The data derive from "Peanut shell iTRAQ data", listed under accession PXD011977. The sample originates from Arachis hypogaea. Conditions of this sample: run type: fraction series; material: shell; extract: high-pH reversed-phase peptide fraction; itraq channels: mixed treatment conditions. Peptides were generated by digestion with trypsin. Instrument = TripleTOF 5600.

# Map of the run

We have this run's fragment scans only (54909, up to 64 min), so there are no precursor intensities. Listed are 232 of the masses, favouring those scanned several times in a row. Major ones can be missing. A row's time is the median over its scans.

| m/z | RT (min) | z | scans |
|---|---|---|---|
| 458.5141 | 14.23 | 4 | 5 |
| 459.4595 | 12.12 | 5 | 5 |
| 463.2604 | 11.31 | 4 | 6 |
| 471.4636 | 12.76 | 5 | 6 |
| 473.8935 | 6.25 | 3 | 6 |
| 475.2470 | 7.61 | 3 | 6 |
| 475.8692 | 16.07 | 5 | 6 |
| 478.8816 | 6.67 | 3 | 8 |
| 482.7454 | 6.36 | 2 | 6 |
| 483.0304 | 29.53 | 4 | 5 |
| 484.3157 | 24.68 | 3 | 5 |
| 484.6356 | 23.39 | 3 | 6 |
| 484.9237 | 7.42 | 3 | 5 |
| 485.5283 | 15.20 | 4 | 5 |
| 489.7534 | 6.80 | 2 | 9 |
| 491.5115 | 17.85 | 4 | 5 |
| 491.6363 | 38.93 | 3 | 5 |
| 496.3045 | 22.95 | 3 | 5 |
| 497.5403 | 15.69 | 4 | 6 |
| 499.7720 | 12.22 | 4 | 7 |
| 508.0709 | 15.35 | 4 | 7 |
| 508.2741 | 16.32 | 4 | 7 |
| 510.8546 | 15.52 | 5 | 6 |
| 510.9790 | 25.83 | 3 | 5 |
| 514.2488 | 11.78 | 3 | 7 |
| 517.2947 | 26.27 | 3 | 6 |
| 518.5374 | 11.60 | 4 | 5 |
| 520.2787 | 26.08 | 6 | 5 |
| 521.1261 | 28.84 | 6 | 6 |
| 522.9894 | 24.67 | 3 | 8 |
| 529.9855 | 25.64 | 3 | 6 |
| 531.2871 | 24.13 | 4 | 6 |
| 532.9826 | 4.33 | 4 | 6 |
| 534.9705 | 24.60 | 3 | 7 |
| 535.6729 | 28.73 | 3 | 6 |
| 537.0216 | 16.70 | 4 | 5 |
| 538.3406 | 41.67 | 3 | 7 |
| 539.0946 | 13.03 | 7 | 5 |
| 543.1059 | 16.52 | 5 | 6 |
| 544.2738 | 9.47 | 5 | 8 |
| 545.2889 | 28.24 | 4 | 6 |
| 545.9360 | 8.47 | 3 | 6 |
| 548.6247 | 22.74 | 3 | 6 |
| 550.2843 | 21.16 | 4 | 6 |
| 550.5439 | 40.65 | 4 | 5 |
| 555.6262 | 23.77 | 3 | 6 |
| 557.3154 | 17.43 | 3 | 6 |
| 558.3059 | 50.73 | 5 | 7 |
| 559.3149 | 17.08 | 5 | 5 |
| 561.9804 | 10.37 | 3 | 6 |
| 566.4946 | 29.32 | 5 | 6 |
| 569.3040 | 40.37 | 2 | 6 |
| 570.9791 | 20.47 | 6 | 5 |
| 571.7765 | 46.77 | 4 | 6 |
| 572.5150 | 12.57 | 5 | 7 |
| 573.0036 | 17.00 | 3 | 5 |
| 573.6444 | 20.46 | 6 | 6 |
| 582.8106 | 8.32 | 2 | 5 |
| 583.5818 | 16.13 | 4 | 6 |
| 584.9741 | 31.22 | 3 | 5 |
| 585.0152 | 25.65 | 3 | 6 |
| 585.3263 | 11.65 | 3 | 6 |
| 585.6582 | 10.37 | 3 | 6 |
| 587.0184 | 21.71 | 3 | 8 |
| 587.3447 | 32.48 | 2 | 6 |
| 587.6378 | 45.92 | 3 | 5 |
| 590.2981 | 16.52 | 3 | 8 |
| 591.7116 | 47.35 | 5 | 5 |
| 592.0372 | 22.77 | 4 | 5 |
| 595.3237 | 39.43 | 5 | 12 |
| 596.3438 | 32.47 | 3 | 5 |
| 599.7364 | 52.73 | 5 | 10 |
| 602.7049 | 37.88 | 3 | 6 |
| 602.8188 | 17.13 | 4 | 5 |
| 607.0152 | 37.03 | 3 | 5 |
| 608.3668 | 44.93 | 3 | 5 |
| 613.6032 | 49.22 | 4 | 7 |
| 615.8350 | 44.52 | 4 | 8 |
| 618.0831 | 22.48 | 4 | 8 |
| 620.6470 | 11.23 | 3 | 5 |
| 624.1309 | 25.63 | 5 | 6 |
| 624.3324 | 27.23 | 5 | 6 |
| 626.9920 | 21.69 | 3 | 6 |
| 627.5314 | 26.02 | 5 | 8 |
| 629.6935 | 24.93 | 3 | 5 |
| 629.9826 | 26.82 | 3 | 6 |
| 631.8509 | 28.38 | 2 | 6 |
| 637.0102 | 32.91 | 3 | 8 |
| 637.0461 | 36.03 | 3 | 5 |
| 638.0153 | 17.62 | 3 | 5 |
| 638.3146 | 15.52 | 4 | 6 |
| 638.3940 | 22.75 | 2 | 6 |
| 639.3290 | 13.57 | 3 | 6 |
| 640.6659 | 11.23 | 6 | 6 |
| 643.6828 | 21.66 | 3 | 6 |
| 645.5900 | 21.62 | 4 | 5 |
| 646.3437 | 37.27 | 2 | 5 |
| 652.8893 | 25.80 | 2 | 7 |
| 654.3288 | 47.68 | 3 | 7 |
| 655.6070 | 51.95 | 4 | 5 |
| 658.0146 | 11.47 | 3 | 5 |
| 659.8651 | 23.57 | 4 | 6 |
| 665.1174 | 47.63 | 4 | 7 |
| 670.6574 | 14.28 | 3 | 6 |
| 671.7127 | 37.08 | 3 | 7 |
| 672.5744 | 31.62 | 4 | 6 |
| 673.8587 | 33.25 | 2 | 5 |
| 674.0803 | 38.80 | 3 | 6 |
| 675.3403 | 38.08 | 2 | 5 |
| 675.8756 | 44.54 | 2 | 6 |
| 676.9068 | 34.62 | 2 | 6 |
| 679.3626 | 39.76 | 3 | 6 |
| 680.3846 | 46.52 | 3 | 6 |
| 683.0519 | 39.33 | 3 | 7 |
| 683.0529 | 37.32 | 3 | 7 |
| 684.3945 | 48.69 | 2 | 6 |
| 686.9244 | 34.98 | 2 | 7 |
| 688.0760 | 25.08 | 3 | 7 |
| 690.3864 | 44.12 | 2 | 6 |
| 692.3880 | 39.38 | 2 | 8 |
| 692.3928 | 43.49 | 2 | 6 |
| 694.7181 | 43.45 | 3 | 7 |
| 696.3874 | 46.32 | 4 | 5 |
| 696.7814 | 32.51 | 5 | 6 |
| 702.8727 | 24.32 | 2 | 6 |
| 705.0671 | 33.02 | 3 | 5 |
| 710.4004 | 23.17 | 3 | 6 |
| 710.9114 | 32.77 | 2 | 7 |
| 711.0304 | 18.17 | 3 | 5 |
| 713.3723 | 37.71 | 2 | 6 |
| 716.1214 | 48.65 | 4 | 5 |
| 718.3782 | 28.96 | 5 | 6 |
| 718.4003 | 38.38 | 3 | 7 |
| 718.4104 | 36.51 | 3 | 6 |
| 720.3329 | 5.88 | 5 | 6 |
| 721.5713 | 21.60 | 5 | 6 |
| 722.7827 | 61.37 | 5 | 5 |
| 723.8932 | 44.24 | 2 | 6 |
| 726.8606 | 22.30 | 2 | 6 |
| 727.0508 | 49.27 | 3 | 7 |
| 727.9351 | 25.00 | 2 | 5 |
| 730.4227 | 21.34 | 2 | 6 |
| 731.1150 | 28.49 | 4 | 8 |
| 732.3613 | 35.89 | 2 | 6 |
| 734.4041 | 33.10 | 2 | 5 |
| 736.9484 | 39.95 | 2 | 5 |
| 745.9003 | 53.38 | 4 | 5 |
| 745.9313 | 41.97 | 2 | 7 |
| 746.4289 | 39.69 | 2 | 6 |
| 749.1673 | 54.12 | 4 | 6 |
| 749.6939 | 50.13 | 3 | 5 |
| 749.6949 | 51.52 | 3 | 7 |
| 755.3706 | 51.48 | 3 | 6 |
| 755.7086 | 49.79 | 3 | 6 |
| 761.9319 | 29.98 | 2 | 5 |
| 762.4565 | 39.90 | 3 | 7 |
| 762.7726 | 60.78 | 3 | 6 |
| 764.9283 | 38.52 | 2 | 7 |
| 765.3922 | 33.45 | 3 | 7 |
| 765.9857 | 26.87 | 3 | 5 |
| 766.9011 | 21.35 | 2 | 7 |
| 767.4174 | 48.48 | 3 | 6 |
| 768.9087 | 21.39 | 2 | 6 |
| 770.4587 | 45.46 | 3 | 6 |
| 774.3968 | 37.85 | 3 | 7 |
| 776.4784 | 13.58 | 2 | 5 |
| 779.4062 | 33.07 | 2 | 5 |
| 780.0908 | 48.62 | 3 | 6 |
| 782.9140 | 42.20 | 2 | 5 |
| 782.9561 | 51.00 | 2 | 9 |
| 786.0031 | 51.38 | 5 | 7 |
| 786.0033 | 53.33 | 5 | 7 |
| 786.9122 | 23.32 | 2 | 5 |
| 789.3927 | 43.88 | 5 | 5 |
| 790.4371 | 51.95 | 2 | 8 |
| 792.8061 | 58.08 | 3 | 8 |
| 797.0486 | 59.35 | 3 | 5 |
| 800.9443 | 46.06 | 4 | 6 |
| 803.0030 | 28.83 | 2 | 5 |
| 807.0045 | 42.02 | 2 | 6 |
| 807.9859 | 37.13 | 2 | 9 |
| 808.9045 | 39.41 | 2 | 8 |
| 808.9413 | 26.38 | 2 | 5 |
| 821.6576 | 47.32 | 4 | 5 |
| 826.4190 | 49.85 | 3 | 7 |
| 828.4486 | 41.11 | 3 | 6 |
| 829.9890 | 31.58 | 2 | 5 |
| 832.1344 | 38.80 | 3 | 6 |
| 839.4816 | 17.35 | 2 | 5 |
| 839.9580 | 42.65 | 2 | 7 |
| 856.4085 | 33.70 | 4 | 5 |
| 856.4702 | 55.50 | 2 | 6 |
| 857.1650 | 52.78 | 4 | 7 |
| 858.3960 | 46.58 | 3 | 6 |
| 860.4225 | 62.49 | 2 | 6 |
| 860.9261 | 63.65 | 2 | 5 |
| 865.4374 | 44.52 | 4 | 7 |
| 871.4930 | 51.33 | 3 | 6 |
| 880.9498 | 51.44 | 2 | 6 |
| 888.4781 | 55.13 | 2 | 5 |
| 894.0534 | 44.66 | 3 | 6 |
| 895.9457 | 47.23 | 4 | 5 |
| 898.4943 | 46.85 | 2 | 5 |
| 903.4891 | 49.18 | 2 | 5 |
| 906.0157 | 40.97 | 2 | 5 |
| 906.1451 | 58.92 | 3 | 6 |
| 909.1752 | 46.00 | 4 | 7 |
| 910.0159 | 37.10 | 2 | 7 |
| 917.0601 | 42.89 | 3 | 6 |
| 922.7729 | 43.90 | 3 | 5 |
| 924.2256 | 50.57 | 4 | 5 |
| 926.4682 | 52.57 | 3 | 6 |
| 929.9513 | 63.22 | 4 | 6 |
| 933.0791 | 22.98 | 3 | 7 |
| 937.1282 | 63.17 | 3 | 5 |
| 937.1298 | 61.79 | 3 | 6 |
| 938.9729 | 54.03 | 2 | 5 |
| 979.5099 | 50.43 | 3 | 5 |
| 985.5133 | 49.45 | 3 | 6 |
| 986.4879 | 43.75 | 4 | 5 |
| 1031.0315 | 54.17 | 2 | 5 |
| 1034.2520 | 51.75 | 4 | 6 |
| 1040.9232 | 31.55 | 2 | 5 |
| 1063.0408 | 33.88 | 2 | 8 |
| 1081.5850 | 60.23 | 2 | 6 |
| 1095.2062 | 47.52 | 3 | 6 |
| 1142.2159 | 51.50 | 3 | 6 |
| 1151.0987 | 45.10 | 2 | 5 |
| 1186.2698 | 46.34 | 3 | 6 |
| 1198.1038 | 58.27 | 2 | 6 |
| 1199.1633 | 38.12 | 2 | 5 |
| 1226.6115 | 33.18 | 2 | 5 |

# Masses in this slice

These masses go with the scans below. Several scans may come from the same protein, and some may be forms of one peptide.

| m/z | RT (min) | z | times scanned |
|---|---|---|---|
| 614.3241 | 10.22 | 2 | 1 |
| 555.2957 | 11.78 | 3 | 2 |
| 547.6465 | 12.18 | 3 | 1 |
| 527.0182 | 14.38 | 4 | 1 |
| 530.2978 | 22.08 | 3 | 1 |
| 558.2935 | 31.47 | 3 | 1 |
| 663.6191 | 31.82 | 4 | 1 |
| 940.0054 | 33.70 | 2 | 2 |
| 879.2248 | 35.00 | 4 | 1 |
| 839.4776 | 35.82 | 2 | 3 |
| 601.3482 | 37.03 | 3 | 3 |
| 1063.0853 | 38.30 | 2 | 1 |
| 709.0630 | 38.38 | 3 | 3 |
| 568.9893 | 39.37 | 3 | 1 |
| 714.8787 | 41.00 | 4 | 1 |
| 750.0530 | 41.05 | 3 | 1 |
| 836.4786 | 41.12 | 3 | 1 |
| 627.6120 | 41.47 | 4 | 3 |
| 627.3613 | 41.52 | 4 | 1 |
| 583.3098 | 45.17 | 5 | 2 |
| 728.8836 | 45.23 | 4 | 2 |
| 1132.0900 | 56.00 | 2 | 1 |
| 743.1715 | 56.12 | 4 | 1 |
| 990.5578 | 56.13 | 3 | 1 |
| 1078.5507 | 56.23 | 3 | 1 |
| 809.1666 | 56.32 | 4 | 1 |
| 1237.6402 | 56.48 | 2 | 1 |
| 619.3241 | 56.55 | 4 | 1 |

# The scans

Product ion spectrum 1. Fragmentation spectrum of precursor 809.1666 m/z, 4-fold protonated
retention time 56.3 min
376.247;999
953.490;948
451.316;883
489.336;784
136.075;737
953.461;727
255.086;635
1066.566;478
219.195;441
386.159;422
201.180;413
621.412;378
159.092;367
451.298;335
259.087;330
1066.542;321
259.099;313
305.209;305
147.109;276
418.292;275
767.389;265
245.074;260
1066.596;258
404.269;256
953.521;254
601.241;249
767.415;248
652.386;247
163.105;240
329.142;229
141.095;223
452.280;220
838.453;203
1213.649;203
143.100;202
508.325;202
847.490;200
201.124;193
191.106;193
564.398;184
Leading candidate: [iTRAQ8plex]-ALYDADLLDEENILQWYQDGLK[iTRAQ8plex], almost certain
Source protein: Methionyl-tRNA formyltransferase (Ahy_B05g074422, A0A444YZ54)
Assignments:
* 136.075 = Y immonium
* 159.092 = W immonium
* 245.074 = int. DE
* 305.209 = tag ion
* 376.247 = b(1)
* 451.316 = y(1)
* 489.336 = b(2)
* 564.398 = y(2)
* 621.412 = y(3)
* 652.386 = b(3)
* 767.415 = b(4)
* 838.453 = b(5)
* 847.490 = y(5)-NH3
* 953.490 = b(6)
* 1066.566 = b(7)
* 1213.649 = y(7)

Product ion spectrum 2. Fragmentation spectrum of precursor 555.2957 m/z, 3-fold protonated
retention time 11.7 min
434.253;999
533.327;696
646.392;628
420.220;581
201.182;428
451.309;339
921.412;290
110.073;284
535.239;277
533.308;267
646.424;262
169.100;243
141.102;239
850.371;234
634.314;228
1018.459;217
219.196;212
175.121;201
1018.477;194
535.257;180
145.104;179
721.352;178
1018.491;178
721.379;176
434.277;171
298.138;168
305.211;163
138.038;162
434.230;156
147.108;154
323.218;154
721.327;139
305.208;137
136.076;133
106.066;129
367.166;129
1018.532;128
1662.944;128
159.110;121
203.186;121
Leading candidate: [iTRAQ8plex]-EVLPAESVDGSTR, almost certain
Source protein: Serpin domain-containing protein (Ahy_A01g004462, A0A445EW59)
Assignments:
* 175.121 = y(1)
* 298.138 = int. PAE
* 305.211 = tag ion
* 420.220 = y(4)
* 434.253 = b(1)
* 533.327 = b(2)
* 535.239 = y(5)
* 634.314 = y(6)
* 721.352 = y(7)
* 921.412 = y(9)
* 1018.477 = y(10)

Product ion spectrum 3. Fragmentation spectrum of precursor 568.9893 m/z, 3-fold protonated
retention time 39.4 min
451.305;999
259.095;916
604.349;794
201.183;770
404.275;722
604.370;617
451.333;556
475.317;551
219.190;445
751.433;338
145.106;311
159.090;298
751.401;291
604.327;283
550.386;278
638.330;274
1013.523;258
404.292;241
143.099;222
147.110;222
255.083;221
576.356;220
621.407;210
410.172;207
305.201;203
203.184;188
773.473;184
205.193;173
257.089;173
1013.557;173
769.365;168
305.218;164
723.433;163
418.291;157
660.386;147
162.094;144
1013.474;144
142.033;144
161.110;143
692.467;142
Leading candidate: [iTRAQ8plex]-VAEFFDAAVK[iTRAQ8plex], almost certain
Source protein: Serine hydroxymethyltransferase (Ahy_A03g011220, A0A445DQ57)
Assignments:
* 404.275 = b(1)
* 410.172 = int. FFD
* 475.317 = b(2)
* 550.386 = y(2)
* 576.356 = a(3)
* 604.370 = b(3)
* 692.467 = y(4)
* 723.433 = a(4)
* 751.433 = b(4)
* 1013.523 = b(6)

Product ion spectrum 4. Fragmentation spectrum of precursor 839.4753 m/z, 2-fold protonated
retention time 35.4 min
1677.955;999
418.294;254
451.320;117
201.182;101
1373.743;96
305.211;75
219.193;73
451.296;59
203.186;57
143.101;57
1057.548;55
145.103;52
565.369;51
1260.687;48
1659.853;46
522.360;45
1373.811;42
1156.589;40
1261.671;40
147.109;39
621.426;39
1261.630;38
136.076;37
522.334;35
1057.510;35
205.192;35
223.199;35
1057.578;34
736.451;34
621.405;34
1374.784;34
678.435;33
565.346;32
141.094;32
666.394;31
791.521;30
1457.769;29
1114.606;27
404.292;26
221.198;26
Leading candidate: [iTRAQ8plex]-IFTFEDVAK[iTRAQ8plex], almost certain
Source protein: Cytochrome b5 heme-binding domain-containing protein (Ahy_A02g009698, A0A445EHT4)
Assignments:
* 418.294 = b(1)
* 451.320 = y(1)
* 522.360 = y(2)
* 565.369 = b(2)
* 621.426 = y(3)
* 736.451 = y(4)
* 1057.548 = b(6)
* 1260.687 = y(8)

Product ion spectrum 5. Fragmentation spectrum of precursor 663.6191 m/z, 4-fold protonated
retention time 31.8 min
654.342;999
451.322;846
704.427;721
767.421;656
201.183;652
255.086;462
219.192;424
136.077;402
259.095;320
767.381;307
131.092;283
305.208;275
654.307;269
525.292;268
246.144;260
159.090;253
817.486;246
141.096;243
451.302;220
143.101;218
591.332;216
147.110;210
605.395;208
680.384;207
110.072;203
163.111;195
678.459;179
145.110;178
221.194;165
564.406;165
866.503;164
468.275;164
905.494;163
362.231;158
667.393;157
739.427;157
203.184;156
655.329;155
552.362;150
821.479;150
Leading candidate: [iTRAQ8plex]-GYELVSGGTEN[Deamidated]HLVLVNLK[iTRAQ8plex], about even; else [iTRAQ8plex]-GYELVSGGTENHLVLVN[Deamidated]LK[iTRAQ8plex], less likely
Source protein: Serine hydroxymethyltransferase (Ahy_A03g011220, A0A445DQ57), if the peptide is right
Assignments under the best match:
* 110.072 = H immonium
* 136.077 = Y immonium
* 362.231 = b(1)
* 451.322 = y(1)
* 525.292 = b(2)
* 564.406 = y(2)
* 654.342 = b(3)
* 739.427 = a(4)
* 767.421 = b(4)
* 821.479 = y(12) 2+
* 866.503 = b(5)

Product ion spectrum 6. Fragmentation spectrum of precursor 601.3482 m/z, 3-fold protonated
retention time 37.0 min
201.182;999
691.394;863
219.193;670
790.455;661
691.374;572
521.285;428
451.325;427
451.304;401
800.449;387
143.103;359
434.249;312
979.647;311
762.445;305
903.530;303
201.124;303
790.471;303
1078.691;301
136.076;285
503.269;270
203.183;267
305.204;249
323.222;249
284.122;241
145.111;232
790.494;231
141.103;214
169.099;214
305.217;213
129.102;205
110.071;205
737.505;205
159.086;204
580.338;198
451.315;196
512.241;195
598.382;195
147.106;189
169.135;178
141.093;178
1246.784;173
Leading candidate: [iTRAQ8plex]-ESLGVIVN[Deamidated]SFK[iTRAQ8plex], highly likely
Source protein: Glycosyltransferase (Ahy_B09g096031, A0A444XIE1)
Assignments:
* 434.249 = b(1)
* 451.315 = y(1)
* 503.269 = b(2)-H2O
* 521.285 = b(2)
* 598.382 = y(2)
* 691.394 = b(4)
* 790.455 = b(5)
* 800.449 = y(4)
* 903.530 = b(6)

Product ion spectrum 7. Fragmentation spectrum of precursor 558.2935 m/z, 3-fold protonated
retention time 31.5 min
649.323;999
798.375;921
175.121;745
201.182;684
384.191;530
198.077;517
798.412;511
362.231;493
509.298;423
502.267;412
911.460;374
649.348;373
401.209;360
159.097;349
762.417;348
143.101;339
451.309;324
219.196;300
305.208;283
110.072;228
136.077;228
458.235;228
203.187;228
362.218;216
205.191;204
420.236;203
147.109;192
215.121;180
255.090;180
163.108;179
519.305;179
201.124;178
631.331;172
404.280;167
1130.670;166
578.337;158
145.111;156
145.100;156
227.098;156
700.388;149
Leading candidate: [iTRAQ8plex]-GFSSDLIFTPER, almost certain
Source protein: Methionyl-tRNA formyltransferase (Ahy_B05g074422, A0A444YZ54)
Assignments:
* 175.121 = y(1)
* 305.208 = tag ion
* 362.231 = b(1)
* 384.191 = y(3)-NH3
* 401.209 = y(3)
* 502.267 = y(4)
* 509.298 = b(2)
* 631.331 = y(5)-H2O
* 649.323 = y(5)
* 762.417 = y(6)
* 798.375 = b(5)
* 911.460 = b(6)

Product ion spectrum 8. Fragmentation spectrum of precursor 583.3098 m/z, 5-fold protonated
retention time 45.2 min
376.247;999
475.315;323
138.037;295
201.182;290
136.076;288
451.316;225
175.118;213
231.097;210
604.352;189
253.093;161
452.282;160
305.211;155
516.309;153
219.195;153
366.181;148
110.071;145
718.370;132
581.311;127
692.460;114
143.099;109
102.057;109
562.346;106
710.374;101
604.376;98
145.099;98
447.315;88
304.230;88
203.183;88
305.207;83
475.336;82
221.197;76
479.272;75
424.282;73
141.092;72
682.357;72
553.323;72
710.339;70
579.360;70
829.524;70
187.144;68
Leading candidate: [iTRAQ8plex]-AVEEGGSSYNTLTELIDHLQK[iTRAQ8plex], highly likely
Source protein: Glycosyltransferase (Ahy_B09g096031, A0A444XIE1)
Assignments:
* 110.071 = H immonium
* 136.076 = Y immonium
* 231.097 = int. TE
* 253.093 = int. DH
* 305.211 = tag ion
* 376.247 = b(1)
* 447.315 = a(2)
* 451.316 = y(1)
* 475.315 = b(2)
* 562.346 = y(2)-NH3
* 604.352 = b(3)
* 692.460 = y(3)
* 829.524 = y(4)

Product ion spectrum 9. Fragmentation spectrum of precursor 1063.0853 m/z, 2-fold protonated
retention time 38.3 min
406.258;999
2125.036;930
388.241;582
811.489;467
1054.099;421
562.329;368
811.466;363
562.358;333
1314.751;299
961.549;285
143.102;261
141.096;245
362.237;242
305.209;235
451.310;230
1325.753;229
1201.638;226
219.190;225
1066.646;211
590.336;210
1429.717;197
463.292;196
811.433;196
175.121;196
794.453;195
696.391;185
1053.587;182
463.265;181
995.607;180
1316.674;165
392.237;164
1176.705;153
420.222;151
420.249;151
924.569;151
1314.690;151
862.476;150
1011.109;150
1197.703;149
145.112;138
Leading candidate: [iTRAQ8plex]-TPSPIQMAAIPLGLQQR, highly likely
Source protein: DEAD-box ATP-dependent RNA helicase 21 (Ahy_B01g056206, A0A445AYA8)
Assignments:
* 175.121 = y(1)
* 406.258 = b(1)
* 562.358 = a(3)
* 794.453 = y(7)-NH3
* 811.489 = y(7)
* 924.569 = y(8)
* 995.607 = y(9)
* 1054.099 = parent-H2O 2+
* 1066.646 = y(10)
* 1197.703 = y(11)
* 1314.751 = b(10)
* 1325.753 = y(12)

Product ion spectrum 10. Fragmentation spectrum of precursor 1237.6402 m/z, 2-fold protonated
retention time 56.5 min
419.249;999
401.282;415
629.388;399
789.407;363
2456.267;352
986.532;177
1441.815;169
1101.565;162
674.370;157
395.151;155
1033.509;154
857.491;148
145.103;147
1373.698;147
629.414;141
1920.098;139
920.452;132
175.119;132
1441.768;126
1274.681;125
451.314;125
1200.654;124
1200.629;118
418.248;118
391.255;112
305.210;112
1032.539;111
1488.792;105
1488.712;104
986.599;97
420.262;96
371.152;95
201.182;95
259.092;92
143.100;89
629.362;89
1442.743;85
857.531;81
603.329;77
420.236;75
Leading candidate: [iTRAQ8plex]-NPSADMLLQVDELDLDLIR, almost certain
Source protein: fructokinase (Ahy_B07g087646, A0A444YCM7)
Assignments:
* 175.119 = y(1)
* 305.210 = tag ion
* 371.152 = int. PSAD
* 391.255 = a(1)
* 401.282 = y(3)
* 419.249 = b(1)
* 603.329 = b(3)
* 629.388 = y(5)
* 674.370 = b(4)
* 789.407 = b(5)
* 857.491 = y(7)
* 920.452 = b(6)
* 986.532 = y(8)
* 1033.509 = b(7)
* 1101.565 = y(9)
* 1200.654 = y(10)
* 1274.681 = b(9)
* 1373.698 = b(10)
* 1441.768 = y(12)
* 1488.792 = b(11)

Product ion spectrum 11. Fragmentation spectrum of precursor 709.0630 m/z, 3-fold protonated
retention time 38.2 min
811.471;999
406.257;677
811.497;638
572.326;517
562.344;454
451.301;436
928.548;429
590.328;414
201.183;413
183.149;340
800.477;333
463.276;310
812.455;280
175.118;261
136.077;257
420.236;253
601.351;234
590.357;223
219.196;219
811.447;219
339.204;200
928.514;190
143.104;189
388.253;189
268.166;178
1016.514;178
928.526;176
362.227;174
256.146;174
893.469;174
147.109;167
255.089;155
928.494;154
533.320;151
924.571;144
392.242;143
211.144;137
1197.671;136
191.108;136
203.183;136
Same neutral mass as scan 9, at another charge and at about the same time. The peaks in common include that scan's b(1), y(1), y(7) and y(8).
Leading candidate: [iTRAQ8plex]-TPSPIQMAAIPLGLQQR, highly likely
Source protein: DEAD-box ATP-dependent RNA helicase 21 (Ahy_B01g056206, A0A445AYA8)
Assignments:
* 175.118 = y(1)
* 268.166 = int. PLG
* 339.204 = int. PIQ
* 406.257 = b(1)
* 562.344 = a(3)
* 572.326 = b(3)-H2O
* 601.351 = y(5)
* 800.477 = b(5)
* 811.471 = y(7)
* 924.571 = y(8)
* 928.548 = b(6)
* 1197.671 = y(11)

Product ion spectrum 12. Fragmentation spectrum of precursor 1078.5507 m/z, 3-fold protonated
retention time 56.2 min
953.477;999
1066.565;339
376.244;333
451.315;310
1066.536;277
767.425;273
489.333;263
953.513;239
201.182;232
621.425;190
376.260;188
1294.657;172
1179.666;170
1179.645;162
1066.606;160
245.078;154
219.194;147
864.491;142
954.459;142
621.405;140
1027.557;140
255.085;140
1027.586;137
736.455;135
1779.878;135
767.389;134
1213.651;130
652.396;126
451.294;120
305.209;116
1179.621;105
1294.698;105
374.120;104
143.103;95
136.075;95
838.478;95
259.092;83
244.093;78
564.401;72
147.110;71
Same neutral mass as scan 1, in a different charge state and at about the same time. Recurring here: scan 1's b(3), b(4), b(6), b(7), y(1), y(2), y(3) and y(7).
Leading candidate: [iTRAQ8plex]-ALYDADLLDEENILQWYQDGLK[iTRAQ8plex], almost certain
Source protein: Methionyl-tRNA formyltransferase (Ahy_B05g074422, A0A444YZ54)
Assignments:
* 136.075 = Y immonium
* 244.093 = int. EN
* 245.078 = int. DE
* 259.092 = int. EE
* 374.120 = int. DEE
* 376.244 = b(1)
* 451.315 = y(1)
* 489.333 = b(2)
* 564.401 = y(2)
* 621.425 = y(3)
* 652.396 = b(3)
* 736.455 = y(4)
* 767.425 = b(4)
* 953.477 = b(6)
* 1027.586 = y(6)
* 1066.565 = b(7)
* 1179.666 = b(8)
* 1213.651 = y(7)
* 1294.698 = b(9)
* 1779.878 = b(13)

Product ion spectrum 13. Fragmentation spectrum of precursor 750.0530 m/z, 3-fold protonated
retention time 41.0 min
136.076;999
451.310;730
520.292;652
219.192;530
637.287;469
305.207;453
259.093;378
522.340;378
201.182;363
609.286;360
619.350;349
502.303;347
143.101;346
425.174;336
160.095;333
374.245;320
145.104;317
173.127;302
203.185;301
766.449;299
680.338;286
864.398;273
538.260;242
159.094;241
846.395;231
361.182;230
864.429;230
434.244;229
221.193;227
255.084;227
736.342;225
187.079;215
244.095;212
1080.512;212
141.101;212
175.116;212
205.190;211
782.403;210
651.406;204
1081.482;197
Leading candidate: [Acetyl]-ASSHLAATTESLALAMEAK[iTRAQ8plex], highly likely
Source protein: PCI domain-containing protein (Ahy_A07g035350, A0A445CDP4)
Assignments:
* 425.174 = b(4)
* 451.310 = y(1)
* 538.260 = b(5)
* 609.286 = b(6)
* 619.350 = y(9) 2+
* 651.406 = y(3)
* 680.338 = b(7)
* 864.429 = b(9)-H2O
* 1080.512 = b(11)-H2O

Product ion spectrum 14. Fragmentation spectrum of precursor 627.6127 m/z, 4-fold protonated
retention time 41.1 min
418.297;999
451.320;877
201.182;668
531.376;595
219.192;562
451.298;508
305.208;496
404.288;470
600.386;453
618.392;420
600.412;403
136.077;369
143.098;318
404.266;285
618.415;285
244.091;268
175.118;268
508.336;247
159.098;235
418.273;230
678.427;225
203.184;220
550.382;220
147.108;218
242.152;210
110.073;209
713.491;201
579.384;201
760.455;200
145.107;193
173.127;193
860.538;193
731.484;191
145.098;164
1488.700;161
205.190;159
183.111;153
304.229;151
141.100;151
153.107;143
Leading candidate: [iTRAQ8plex]-LISIEN[Deamidated]GADGALVGTLQVK[iTRAQ8plex], more likely than not; else [iTRAQ8plex]-LISIENGADGALVGTLQVK[iTRAQ8plex] selected as M+1, less likely; else [iTRAQ8plex]-LISIENGADGALVGTLQ[Deamidated]VK[iTRAQ8plex], less likely
Source protein: alpha-D-xyloside xylohydrolase (Ahy_A09g042023, A0A445BEJ6)
Assignments under the best match:
* 242.152 = int. GAL
* 244.091 = int. N[Deamidated]GA
* 418.297 = b(1)
* 451.320 = y(1)
* 531.376 = b(2)
* 550.382 = y(2)
* 600.412 = b(3)-H2O
* 618.415 = b(3)
* 713.491 = b(4)-H2O
* 731.484 = b(4)
* 860.538 = b(5)

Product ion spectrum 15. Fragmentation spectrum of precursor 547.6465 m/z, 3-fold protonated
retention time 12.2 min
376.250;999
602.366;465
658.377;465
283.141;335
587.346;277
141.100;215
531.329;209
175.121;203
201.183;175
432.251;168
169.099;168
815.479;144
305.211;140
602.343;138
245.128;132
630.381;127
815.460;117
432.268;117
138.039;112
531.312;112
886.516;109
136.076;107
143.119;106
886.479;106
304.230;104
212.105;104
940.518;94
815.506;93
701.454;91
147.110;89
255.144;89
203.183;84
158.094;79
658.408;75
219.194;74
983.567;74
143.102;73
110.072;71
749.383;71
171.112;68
Leading candidate: [iTRAQ8plex]-APGGAPANVAVGISR, almost certain
Source protein: fructokinase (Ahy_B07g087646, A0A444YCM7)
Assignments:
* 143.119 = int. VA-CO
* 158.094 = y(1)-NH3
* 169.099 = int. AP
* 171.112 = int. VA
* 175.121 = y(1)
* 212.105 = int. PGG
* 245.128 = y(2)-NH3
* 283.141 = int. PAN
* 376.250 = b(1)
* 432.251 = y(4)
* 531.329 = y(5)
* 587.346 = b(4)
* 602.366 = y(6)
* 658.377 = b(5)
* 815.479 = y(8)
* 886.516 = y(9)
* 940.518 = b(8)
* 983.567 = y(10)

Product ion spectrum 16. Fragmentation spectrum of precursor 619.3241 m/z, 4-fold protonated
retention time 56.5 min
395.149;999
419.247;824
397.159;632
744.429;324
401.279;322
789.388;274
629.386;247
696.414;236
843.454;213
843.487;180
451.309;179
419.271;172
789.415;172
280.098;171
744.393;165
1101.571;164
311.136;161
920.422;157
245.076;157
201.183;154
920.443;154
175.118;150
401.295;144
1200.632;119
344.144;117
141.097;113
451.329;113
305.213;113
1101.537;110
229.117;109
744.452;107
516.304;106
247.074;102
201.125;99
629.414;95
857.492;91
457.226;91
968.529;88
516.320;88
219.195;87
Same neutral mass as scan 10, in a different charge state and at about the same time. The peaks in common include that scan's b(1), b(5), b(6), y(1), y(5), y(7), y(9) and y(10).
Leading candidate: [iTRAQ8plex]-NPSADMLLQVDELDLDLIR, almost certain
Source protein: fructokinase (Ahy_B07g087646, A0A444YCM7)
Assignments:
* 175.118 = y(1)
* 305.213 = tag ion
* 344.144 = int. VDE
* 401.295 = y(3)
* 419.247 = b(1)
* 457.226 = int. VDEL
* 516.304 = b(2)
* 516.320 = y(4)
* 629.386 = y(5)
* 744.429 = y(6)
* 789.415 = b(5)
* 843.454 = y(14) 2+
* 857.492 = y(7)
* 920.443 = b(6)
* 968.529 = y(8)-H2O
* 1101.571 = y(9)
* 1200.632 = y(10)

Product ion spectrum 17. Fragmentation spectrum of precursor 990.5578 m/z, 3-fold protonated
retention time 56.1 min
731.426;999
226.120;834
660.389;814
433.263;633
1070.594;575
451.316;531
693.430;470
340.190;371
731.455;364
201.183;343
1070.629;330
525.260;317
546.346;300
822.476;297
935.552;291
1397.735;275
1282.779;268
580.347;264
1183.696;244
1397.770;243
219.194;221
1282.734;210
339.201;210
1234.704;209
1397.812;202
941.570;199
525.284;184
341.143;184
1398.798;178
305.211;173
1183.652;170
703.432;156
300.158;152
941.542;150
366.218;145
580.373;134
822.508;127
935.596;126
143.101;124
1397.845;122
Leading candidate: [iTRAQ8plex]-QLNAPLELVDPQIADIIELEK[iTRAQ8plex], almost certain
Source protein: a variant or close relative of Serine hydroxymethyltransferase (Ahy_A03g011220, A0A445DQ57)
Assignments:
* 305.211 = tag ion
* 339.201 = int. PQI
* 341.143 = int. DPQ
* 433.263 = b(1)
* 451.316 = y(1)
* 525.260 = int. PQIAD
* 546.346 = b(2)
* 580.347 = y(2)
* 660.389 = b(3)
* 693.430 = y(3)
* 703.432 = a(4)
* 731.426 = b(4)
* 822.476 = y(4)
* 935.552 = y(5)
* 941.542 = y(14)-H2O 2+
* 941.570 = b(6)
* 1070.629 = b(7)
* 1183.696 = b(8)
* 1234.704 = y(8)
* 1282.779 = b(9)
* 1397.812 = b(10)

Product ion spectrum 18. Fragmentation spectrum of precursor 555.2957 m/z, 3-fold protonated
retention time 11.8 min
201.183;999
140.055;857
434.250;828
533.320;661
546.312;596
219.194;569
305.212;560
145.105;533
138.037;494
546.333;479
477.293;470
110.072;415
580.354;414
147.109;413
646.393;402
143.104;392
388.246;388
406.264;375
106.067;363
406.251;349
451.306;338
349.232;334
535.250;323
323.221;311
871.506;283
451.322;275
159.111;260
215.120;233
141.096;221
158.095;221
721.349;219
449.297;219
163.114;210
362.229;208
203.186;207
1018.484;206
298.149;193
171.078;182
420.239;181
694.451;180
Same precursor as scan 2 and at about the same time. Recurring here: scan 2's b(1), b(2), y(5), y(7) and y(10).
Leading candidate: [iTRAQ8plex]-EVLPAESVDGSTR, highly likely
Source protein: Serpin domain-containing protein (Ahy_A01g004462, A0A445EW59)
Assignments:
* 158.095 = y(1)-NH3
* 305.212 = tag ion
* 406.264 = a(1)
* 434.250 = b(1)
* 533.320 = b(2)
* 535.250 = y(5)
* 721.349 = y(7)
* 1018.484 = y(10)

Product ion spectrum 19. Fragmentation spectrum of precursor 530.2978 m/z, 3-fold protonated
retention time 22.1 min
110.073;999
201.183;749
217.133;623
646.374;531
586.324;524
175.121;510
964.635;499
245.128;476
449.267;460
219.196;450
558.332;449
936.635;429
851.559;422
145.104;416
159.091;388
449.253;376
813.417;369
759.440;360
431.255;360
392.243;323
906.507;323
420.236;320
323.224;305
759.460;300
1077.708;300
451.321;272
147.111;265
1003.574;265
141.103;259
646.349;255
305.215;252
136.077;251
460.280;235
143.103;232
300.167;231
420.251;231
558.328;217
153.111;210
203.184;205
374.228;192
Leading candidate: [iTRAQ8plex]-SGHPFIWVVSR, almost certain
Source protein: Glycosyltransferase (Ahy_B09g096031, A0A444XIE1)
Assignments:
* 110.073 = H immonium
* 159.091 = W immonium
* 175.121 = y(1)
* 245.128 = y(2)-NH3
* 305.215 = tag ion
* 392.243 = b(1)
* 431.255 = b(2)-H2O
* 449.267 = b(2)
* 460.280 = y(4)
* 558.332 = a(3)
* 586.324 = b(3)
* 646.374 = y(5)
* 759.460 = y(6)
* 906.507 = y(7)
* 1003.574 = y(8)

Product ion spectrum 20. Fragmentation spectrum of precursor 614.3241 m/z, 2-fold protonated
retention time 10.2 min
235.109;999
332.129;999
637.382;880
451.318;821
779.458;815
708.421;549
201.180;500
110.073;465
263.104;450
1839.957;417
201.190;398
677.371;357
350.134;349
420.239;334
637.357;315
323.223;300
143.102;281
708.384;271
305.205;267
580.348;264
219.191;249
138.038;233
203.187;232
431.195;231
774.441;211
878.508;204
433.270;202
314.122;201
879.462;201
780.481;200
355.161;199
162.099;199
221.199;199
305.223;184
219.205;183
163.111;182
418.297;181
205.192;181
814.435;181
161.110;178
Leading candidate: DFSVAAGEK[iTRAQ8plex], almost certain
Source protein: Plastocyanin (Ahy_A08g037709, A0A445BRM4)
Assignments:
* 235.109 = a(2)
* 263.104 = b(2)
* 332.129 = b(3)-H2O
* 350.134 = b(3)
* 431.195 = b(4)-H2O
* 451.318 = y(1)
* 637.382 = y(3)
* 708.421 = y(4)
* 779.458 = y(5)

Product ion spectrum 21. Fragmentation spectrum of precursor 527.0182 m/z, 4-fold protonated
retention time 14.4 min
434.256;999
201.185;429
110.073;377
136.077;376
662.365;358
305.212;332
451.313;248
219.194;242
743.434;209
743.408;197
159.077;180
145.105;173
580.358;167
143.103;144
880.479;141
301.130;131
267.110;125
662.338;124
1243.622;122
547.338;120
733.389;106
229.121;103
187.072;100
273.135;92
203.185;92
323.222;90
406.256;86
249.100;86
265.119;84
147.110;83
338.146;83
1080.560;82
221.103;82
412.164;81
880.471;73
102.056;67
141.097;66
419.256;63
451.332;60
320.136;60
Leading candidate: [iTRAQ8plex]-ELDAEYAEHYEK[iTRAQ8plex], almost certain
Source protein: Glycosyltransferase (Ahy_B09g096031, A0A444XIE1)
Assignments:
* 102.056 = E immonium
* 110.073 = H immonium
* 136.077 = Y immonium
* 159.077 = int. DA-CO
* 187.072 = int. DA
* 249.100 = int. EH-H2O
* 267.110 = int. EH
* 273.135 = int. HY-CO
* 301.130 = int. HY
* 305.212 = tag ion
* 320.136 = int. AEH-H2O
* 338.146 = int. AEH
* 406.256 = a(1)
* 434.256 = b(1)
* 451.313 = y(1)
* 547.338 = b(2)
* 580.358 = y(2)
* 662.365 = b(3)
* 880.479 = y(4)
* 1080.560 = y(6)
* 1243.622 = y(7)

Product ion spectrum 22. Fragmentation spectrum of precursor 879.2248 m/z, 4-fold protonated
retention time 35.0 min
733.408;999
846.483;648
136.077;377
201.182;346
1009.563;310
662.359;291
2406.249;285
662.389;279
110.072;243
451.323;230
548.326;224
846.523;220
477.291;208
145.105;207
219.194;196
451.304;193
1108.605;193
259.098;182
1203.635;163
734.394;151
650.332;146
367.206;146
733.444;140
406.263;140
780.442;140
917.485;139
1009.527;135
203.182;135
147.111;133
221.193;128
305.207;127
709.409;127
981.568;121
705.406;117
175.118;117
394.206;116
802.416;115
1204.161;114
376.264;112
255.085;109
Leading candidate: [iTRAQ8plex]-TAANAIYVPPAQQGAIDLQSGILHAEEK[iTRAQ8plex], highly likely
Source protein: PCI domain-containing protein (Ahy_A07g035350, A0A445CDP4)
Assignments:
* 110.072 = H immonium
* 136.077 = Y immonium
* 394.206 = int. PPAQ
* 406.263 = b(1)
* 451.323 = y(1)
* 477.291 = b(2)
* 548.326 = b(3)
* 662.389 = b(4)
* 709.409 = y(3)
* 733.408 = b(5)
* 780.442 = y(4)
* 846.483 = b(6)
* 917.485 = y(5)
* 1009.563 = b(7)
* 1108.605 = b(8)
* 1203.635 = y(20) 2+
* 2406.249 = y(20)

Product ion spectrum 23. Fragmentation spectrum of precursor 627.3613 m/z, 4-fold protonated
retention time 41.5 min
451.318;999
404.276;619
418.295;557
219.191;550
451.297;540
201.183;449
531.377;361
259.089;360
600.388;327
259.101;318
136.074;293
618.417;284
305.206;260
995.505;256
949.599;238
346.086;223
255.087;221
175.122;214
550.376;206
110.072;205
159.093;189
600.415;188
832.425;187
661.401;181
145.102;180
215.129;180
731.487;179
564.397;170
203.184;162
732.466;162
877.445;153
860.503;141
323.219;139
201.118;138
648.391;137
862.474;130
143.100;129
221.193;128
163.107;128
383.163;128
Leading candidate: [iTRAQ8plex]-LISIENGADGALVGTLQVK[iTRAQ8plex], highly likely
Source protein: alpha-D-xyloside xylohydrolase (Ahy_A09g042023, A0A445BEJ6)
Assignments:
* 418.295 = b(1)
* 451.318 = y(1)
* 531.377 = b(2)
* 550.376 = y(2)
* 618.417 = b(3)
* 731.487 = b(4)
* 949.599 = y(6)

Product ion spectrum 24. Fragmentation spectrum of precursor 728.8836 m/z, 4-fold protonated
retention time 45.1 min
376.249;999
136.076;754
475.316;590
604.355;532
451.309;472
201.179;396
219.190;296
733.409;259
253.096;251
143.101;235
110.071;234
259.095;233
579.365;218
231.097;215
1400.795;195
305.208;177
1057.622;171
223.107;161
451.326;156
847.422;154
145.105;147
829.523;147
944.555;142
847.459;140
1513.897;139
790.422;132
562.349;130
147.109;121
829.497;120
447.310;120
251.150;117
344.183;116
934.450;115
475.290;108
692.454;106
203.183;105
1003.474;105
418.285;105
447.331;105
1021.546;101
The same neutral mass as scan 8, in a different charge state and at about the same time. Shared peaks include that scan's b(1), b(2), b(3), y(1), y(3) and y(4).
Leading candidate: [iTRAQ8plex]-AVEEGGSSYNTLTELIDHLQK[iTRAQ8plex], almost certain
Source protein: Glycosyltransferase (Ahy_B09g096031, A0A444XIE1)
Assignments:
* 110.071 = H immonium
* 136.076 = Y immonium
* 231.097 = int. TE
* 251.150 = int. HL
* 344.183 = int. LTE
* 376.249 = b(1)
* 447.331 = a(2)
* 451.326 = y(1)
* 475.316 = b(2)
* 562.349 = y(2)-NH3
* 579.365 = y(2)
* 604.355 = b(3)
* 692.454 = y(3)
* 733.409 = b(4)
* 790.422 = b(5)
* 829.523 = y(4)
* 847.459 = b(6)
* 944.555 = y(5)
* 1057.622 = y(6)
* 1400.795 = y(9)
* 1513.897 = y(10)

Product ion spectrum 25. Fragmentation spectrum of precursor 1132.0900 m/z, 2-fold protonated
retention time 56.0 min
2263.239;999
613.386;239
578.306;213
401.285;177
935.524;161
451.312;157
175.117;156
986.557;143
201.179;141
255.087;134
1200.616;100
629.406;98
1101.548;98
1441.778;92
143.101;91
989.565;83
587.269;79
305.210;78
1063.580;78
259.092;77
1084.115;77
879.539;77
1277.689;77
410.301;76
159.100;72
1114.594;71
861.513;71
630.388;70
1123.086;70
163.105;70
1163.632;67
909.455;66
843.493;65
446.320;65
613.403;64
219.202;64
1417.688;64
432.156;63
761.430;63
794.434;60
Against scan 10, this peptide measures about 211.10 Da lighter. The peaks in common include scan 10's y(1), y(3) and y(12). Moved by the same mass: that scan's b(5) to 578.306 (b(3) here), b(9) to 1063.580 (b(7) here), b(11) to 1277.689 (b(9) here).
Leading candidate: [iTRAQ8plex]-SADMLLQVDELDLDLIR, almost certain
Source protein: fructokinase (Ahy_B07g087646, A0A444YCM7)
Assignments:
* 175.117 = y(1)
* 401.285 = y(3)
* 578.306 = b(3)
* 629.406 = y(5)
* 935.524 = b(6)
* 986.557 = y(8)
* 1063.580 = b(7)
* 1123.086 = parent-H2O 2+
* 1277.689 = b(9)
* 1441.778 = y(12)

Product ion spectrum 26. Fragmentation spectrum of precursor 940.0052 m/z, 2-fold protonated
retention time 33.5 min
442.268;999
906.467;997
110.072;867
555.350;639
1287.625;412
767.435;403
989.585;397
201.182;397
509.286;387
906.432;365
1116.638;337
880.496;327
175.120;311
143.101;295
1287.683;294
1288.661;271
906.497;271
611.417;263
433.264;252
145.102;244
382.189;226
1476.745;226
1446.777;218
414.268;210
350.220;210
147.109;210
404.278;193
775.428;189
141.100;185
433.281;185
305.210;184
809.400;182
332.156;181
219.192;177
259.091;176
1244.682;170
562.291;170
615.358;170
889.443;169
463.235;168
Leading candidate: [iTRAQ8plex]-QSN[Deamidated]NIYGADIPLLR, less likely; else [iTRAQ8plex]-QSNNIYGADIPLLR selected as M+1, less likely
Source protein: alpha-D-xyloside xylohydrolase (Ahy_A09g042023, A0A445BEJ6), if the peptide is right
Assignments under the best match:
* 175.120 = y(1)
* 305.210 = tag ion
* 433.264 = b(1)
* 509.286 = y(9) 2+
* 611.417 = y(5)
* 1244.682 = y(11)
* 1446.777 = y(13)

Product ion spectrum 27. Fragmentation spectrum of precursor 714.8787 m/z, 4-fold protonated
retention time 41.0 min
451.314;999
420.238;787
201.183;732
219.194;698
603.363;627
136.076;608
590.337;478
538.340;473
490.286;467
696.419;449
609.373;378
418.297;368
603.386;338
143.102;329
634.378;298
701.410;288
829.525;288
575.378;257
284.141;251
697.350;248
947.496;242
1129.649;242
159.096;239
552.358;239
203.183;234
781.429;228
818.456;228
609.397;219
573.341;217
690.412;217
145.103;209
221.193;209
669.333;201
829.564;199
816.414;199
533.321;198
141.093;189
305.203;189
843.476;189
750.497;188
Leading candidate: [iTRAQ8plex]-DLGVEEQSASTMGTLPWVVTK[iTRAQ8plex], highly likely
Source protein: Trafficking protein particle complex subunit 11 domain-containing protein (Ahy_A01g003821, A0A445EU04)
Assignments:
* 420.238 = b(1)
* 451.314 = y(1)
* 533.321 = b(2)
* 552.358 = y(2)
* 590.337 = b(3)
* 750.497 = y(4)
* 818.456 = b(5)
* 947.496 = b(6)

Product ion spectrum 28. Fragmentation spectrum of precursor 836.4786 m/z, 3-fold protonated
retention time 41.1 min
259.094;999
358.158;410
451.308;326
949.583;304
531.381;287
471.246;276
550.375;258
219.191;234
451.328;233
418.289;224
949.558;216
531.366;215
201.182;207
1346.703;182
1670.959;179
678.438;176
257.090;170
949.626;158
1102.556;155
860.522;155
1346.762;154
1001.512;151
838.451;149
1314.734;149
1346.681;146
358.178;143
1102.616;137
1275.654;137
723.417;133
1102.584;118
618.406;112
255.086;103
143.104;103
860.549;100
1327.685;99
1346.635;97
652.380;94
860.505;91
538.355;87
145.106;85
Against scan 23, the neutral mass is about 1.00 Da heavier. The peaks in common include that scan's b(1), b(2), b(3), y(1), y(2) and y(6).
Leading candidate: [iTRAQ8plex]-LISIEN[Deamidated]GADGALVGTLQVK[iTRAQ8plex], more likely than not
Source protein: alpha-D-xyloside xylohydrolase (Ahy_A09g042023, A0A445BEJ6), if the peptide is right
Assignments:
* 418.289 = b(1)
* 451.308 = y(1)
* 531.381 = b(2)
* 550.375 = y(2)
* 618.406 = b(3)
* 678.438 = y(3)
* 860.549 = b(5)
* 949.583 = y(6)
* 1275.654 = b(10)
* 1346.703 = b(11)

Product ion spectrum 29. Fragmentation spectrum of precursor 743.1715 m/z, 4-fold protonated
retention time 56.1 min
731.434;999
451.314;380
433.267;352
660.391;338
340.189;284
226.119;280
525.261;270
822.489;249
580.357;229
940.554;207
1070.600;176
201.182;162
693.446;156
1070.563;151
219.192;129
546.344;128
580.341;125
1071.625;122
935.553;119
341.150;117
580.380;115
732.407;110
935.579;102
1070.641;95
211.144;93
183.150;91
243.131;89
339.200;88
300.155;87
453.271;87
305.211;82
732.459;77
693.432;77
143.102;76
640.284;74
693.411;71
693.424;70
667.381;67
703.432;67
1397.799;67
Same neutral mass as scan 17, in a different charge state and at about the same time. Recurring here: that scan's b(2), b(3), b(4), b(10), y(1), y(2), y(3) and y(4).
Leading candidate: [iTRAQ8plex]-QLNAPLELVDPQIADIIELEK[iTRAQ8plex], almost certain
Source protein: a variant or close relative of Serine hydroxymethyltransferase (Ahy_A03g011220, A0A445DQ57)
Assignments:
* 183.150 = int. PL-CO
* 211.144 = int. PL
* 226.119 = int. PQ
* 243.131 = int. LE
* 300.155 = int. IAD
* 305.211 = tag ion
* 339.200 = int. PQI
* 433.267 = b(1)
* 451.314 = y(1)
* 453.271 = int. PLEL
* 525.261 = int. PQIAD
* 546.344 = b(2)
* 580.357 = y(2)
* 660.391 = b(3)
* 693.446 = y(3)
* 731.434 = b(4)
* 822.489 = y(4)
* 935.579 = y(5)
* 1070.600 = b(7)
* 1071.625 = y(16) 2+
* 1397.799 = b(10)

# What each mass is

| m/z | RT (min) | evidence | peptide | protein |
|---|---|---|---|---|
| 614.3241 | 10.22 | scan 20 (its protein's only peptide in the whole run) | DFSVAAGEK[iTRAQ8plex] | Plastocyanin (A0A445BRM4) (rests on one peptide) |
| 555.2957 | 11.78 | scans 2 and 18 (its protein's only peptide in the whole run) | [iTRAQ8plex]-EVLPAESVDGSTR | Serpin domain-containing protein (A0A445EW59) (rests on one peptide) |
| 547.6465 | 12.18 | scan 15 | [iTRAQ8plex]-APGGAPANVAVGISR | fructokinase (A0A444YCM7) |
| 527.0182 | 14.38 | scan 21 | [iTRAQ8plex]-ELDAEYAEHYEK[iTRAQ8plex] | Glycosyltransferase (A0A444XIE1) |
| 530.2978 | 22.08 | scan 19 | [iTRAQ8plex]-SGHPFIWVVSR | Glycosyltransferase (A0A444XIE1) |
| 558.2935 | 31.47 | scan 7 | [iTRAQ8plex]-GFSSDLIFTPER | Methionyl-tRNA formyltransferase (A0A444YZ54) |
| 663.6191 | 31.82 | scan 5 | [iTRAQ8plex]-GYELVSGGTEN[Deamidated]HLVLVNLK[iTRAQ8plex] (only a guess) | Serine hydroxymethyltransferase (A0A445DQ57), if the peptide is right |
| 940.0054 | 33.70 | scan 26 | [iTRAQ8plex]-QSN[Deamidated]NIYGADIPLLR (only a guess) | alpha-D-xyloside xylohydrolase (A0A445BEJ6), if the peptide is right |
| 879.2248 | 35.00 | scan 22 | [iTRAQ8plex]-TAANAIYVPPAQQGAIDLQSGILHAEEK[iTRAQ8plex] | PCI domain-containing protein (A0A445CDP4) |
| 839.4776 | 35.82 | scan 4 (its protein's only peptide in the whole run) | [iTRAQ8plex]-IFTFEDVAK[iTRAQ8plex] | Cytochrome b5 heme-binding domain-containing protein (A0A445EHT4) (rests on one peptide) |
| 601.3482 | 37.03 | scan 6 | [iTRAQ8plex]-ESLGVIVN[Deamidated]SFK[iTRAQ8plex] | Glycosyltransferase (A0A444XIE1) |
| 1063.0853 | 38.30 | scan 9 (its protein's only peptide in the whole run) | [iTRAQ8plex]-TPSPIQMAAIPLGLQQR | DEAD-box ATP-dependent RNA helicase 21 (A0A445AYA8) (rests on one peptide) |
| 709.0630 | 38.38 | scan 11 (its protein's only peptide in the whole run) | [iTRAQ8plex]-TPSPIQMAAIPLGLQQR | DEAD-box ATP-dependent RNA helicase 21 (A0A445AYA8) (rests on one peptide) |
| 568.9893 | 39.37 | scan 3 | [iTRAQ8plex]-VAEFFDAAVK[iTRAQ8plex] | Serine hydroxymethyltransferase (A0A445DQ57) |
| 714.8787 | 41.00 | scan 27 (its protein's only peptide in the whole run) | [iTRAQ8plex]-DLGVEEQSASTMGTLPWVVTK[iTRAQ8plex] | Trafficking protein particle complex subunit 11 domain-containing protein (A0A445EU04) (rests on one peptide) |
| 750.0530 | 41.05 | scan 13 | [Acetyl]-ASSHLAATTESLALAMEAK[iTRAQ8plex] | PCI domain-containing protein (A0A445CDP4) |
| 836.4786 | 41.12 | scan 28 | [iTRAQ8plex]-LISIEN[Deamidated]GADGALVGTLQVK[iTRAQ8plex] (uncertain) | alpha-D-xyloside xylohydrolase (A0A445BEJ6), if the peptide is right |
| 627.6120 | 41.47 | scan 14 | [iTRAQ8plex]-LISIEN[Deamidated]GADGALVGTLQVK[iTRAQ8plex] (uncertain) | alpha-D-xyloside xylohydrolase (A0A445BEJ6) |
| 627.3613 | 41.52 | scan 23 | [iTRAQ8plex]-LISIENGADGALVGTLQVK[iTRAQ8plex] | alpha-D-xyloside xylohydrolase (A0A445BEJ6) |
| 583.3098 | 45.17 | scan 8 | [iTRAQ8plex]-AVEEGGSSYNTLTELIDHLQK[iTRAQ8plex] | Glycosyltransferase (A0A444XIE1) |
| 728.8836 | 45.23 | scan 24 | [iTRAQ8plex]-AVEEGGSSYNTLTELIDHLQK[iTRAQ8plex] | Glycosyltransferase (A0A444XIE1) |
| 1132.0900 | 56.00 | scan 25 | [iTRAQ8plex]-SADMLLQVDELDLDLIR | fructokinase (A0A444YCM7) |
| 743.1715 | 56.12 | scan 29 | [iTRAQ8plex]-QLNAPLELVDPQIADIIELEK[iTRAQ8plex] | a variant or close relative of Serine hydroxymethyltransferase (A0A445DQ57) |
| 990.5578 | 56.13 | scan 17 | [iTRAQ8plex]-QLNAPLELVDPQIADIIELEK[iTRAQ8plex] | a variant or close relative of Serine hydroxymethyltransferase (A0A445DQ57) |
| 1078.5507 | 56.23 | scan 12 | [iTRAQ8plex]-ALYDADLLDEENILQWYQDGLK[iTRAQ8plex] | Methionyl-tRNA formyltransferase (A0A444YZ54) |
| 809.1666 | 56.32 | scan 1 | [iTRAQ8plex]-ALYDADLLDEENILQWYQDGLK[iTRAQ8plex] | Methionyl-tRNA formyltransferase (A0A444YZ54) |
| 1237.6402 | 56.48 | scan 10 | [iTRAQ8plex]-NPSADMLLQVDELDLDLIR | fructokinase (A0A444YCM7) |
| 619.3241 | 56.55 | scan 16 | [iTRAQ8plex]-NPSADMLLQVDELDLDLIR | fructokinase (A0A444YCM7) |

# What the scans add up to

- Scans 1, 7 and 12: 2 peptides of Methionyl-tRNA formyltransferase (Ahy_B05g074422, A0A444YZ54). These scans cover residues 352-373 and 415-426 of its 1098 residues.
- Scans 3, 17 and 29: 2 peptides of Serine hydroxymethyltransferase (Ahy_A03g011220, A0A445DQ57) or of its close relatives. Scan 5 may belong here too.
- Scans 6, 8, 19, 21 and 24: 4 peptides of Glycosyltransferase (Ahy_B09g096031, A0A444XIE1). These scans cover residues 226-248, 316-326 and 473-493 of its 504 residues.
- Scans 10, 15, 16 and 25: 3 peptides of fructokinase (Ahy_B07g087646, A0A444YCM7). These scans cover residues 98-112 and 174-192 of its 388 residues.
- Scans 13 and 22: 2 peptides of PCI domain-containing protein (Ahy_A07g035350, A0A445CDP4). These scans cover residues 49-67 and 242-269 of its 469 residues.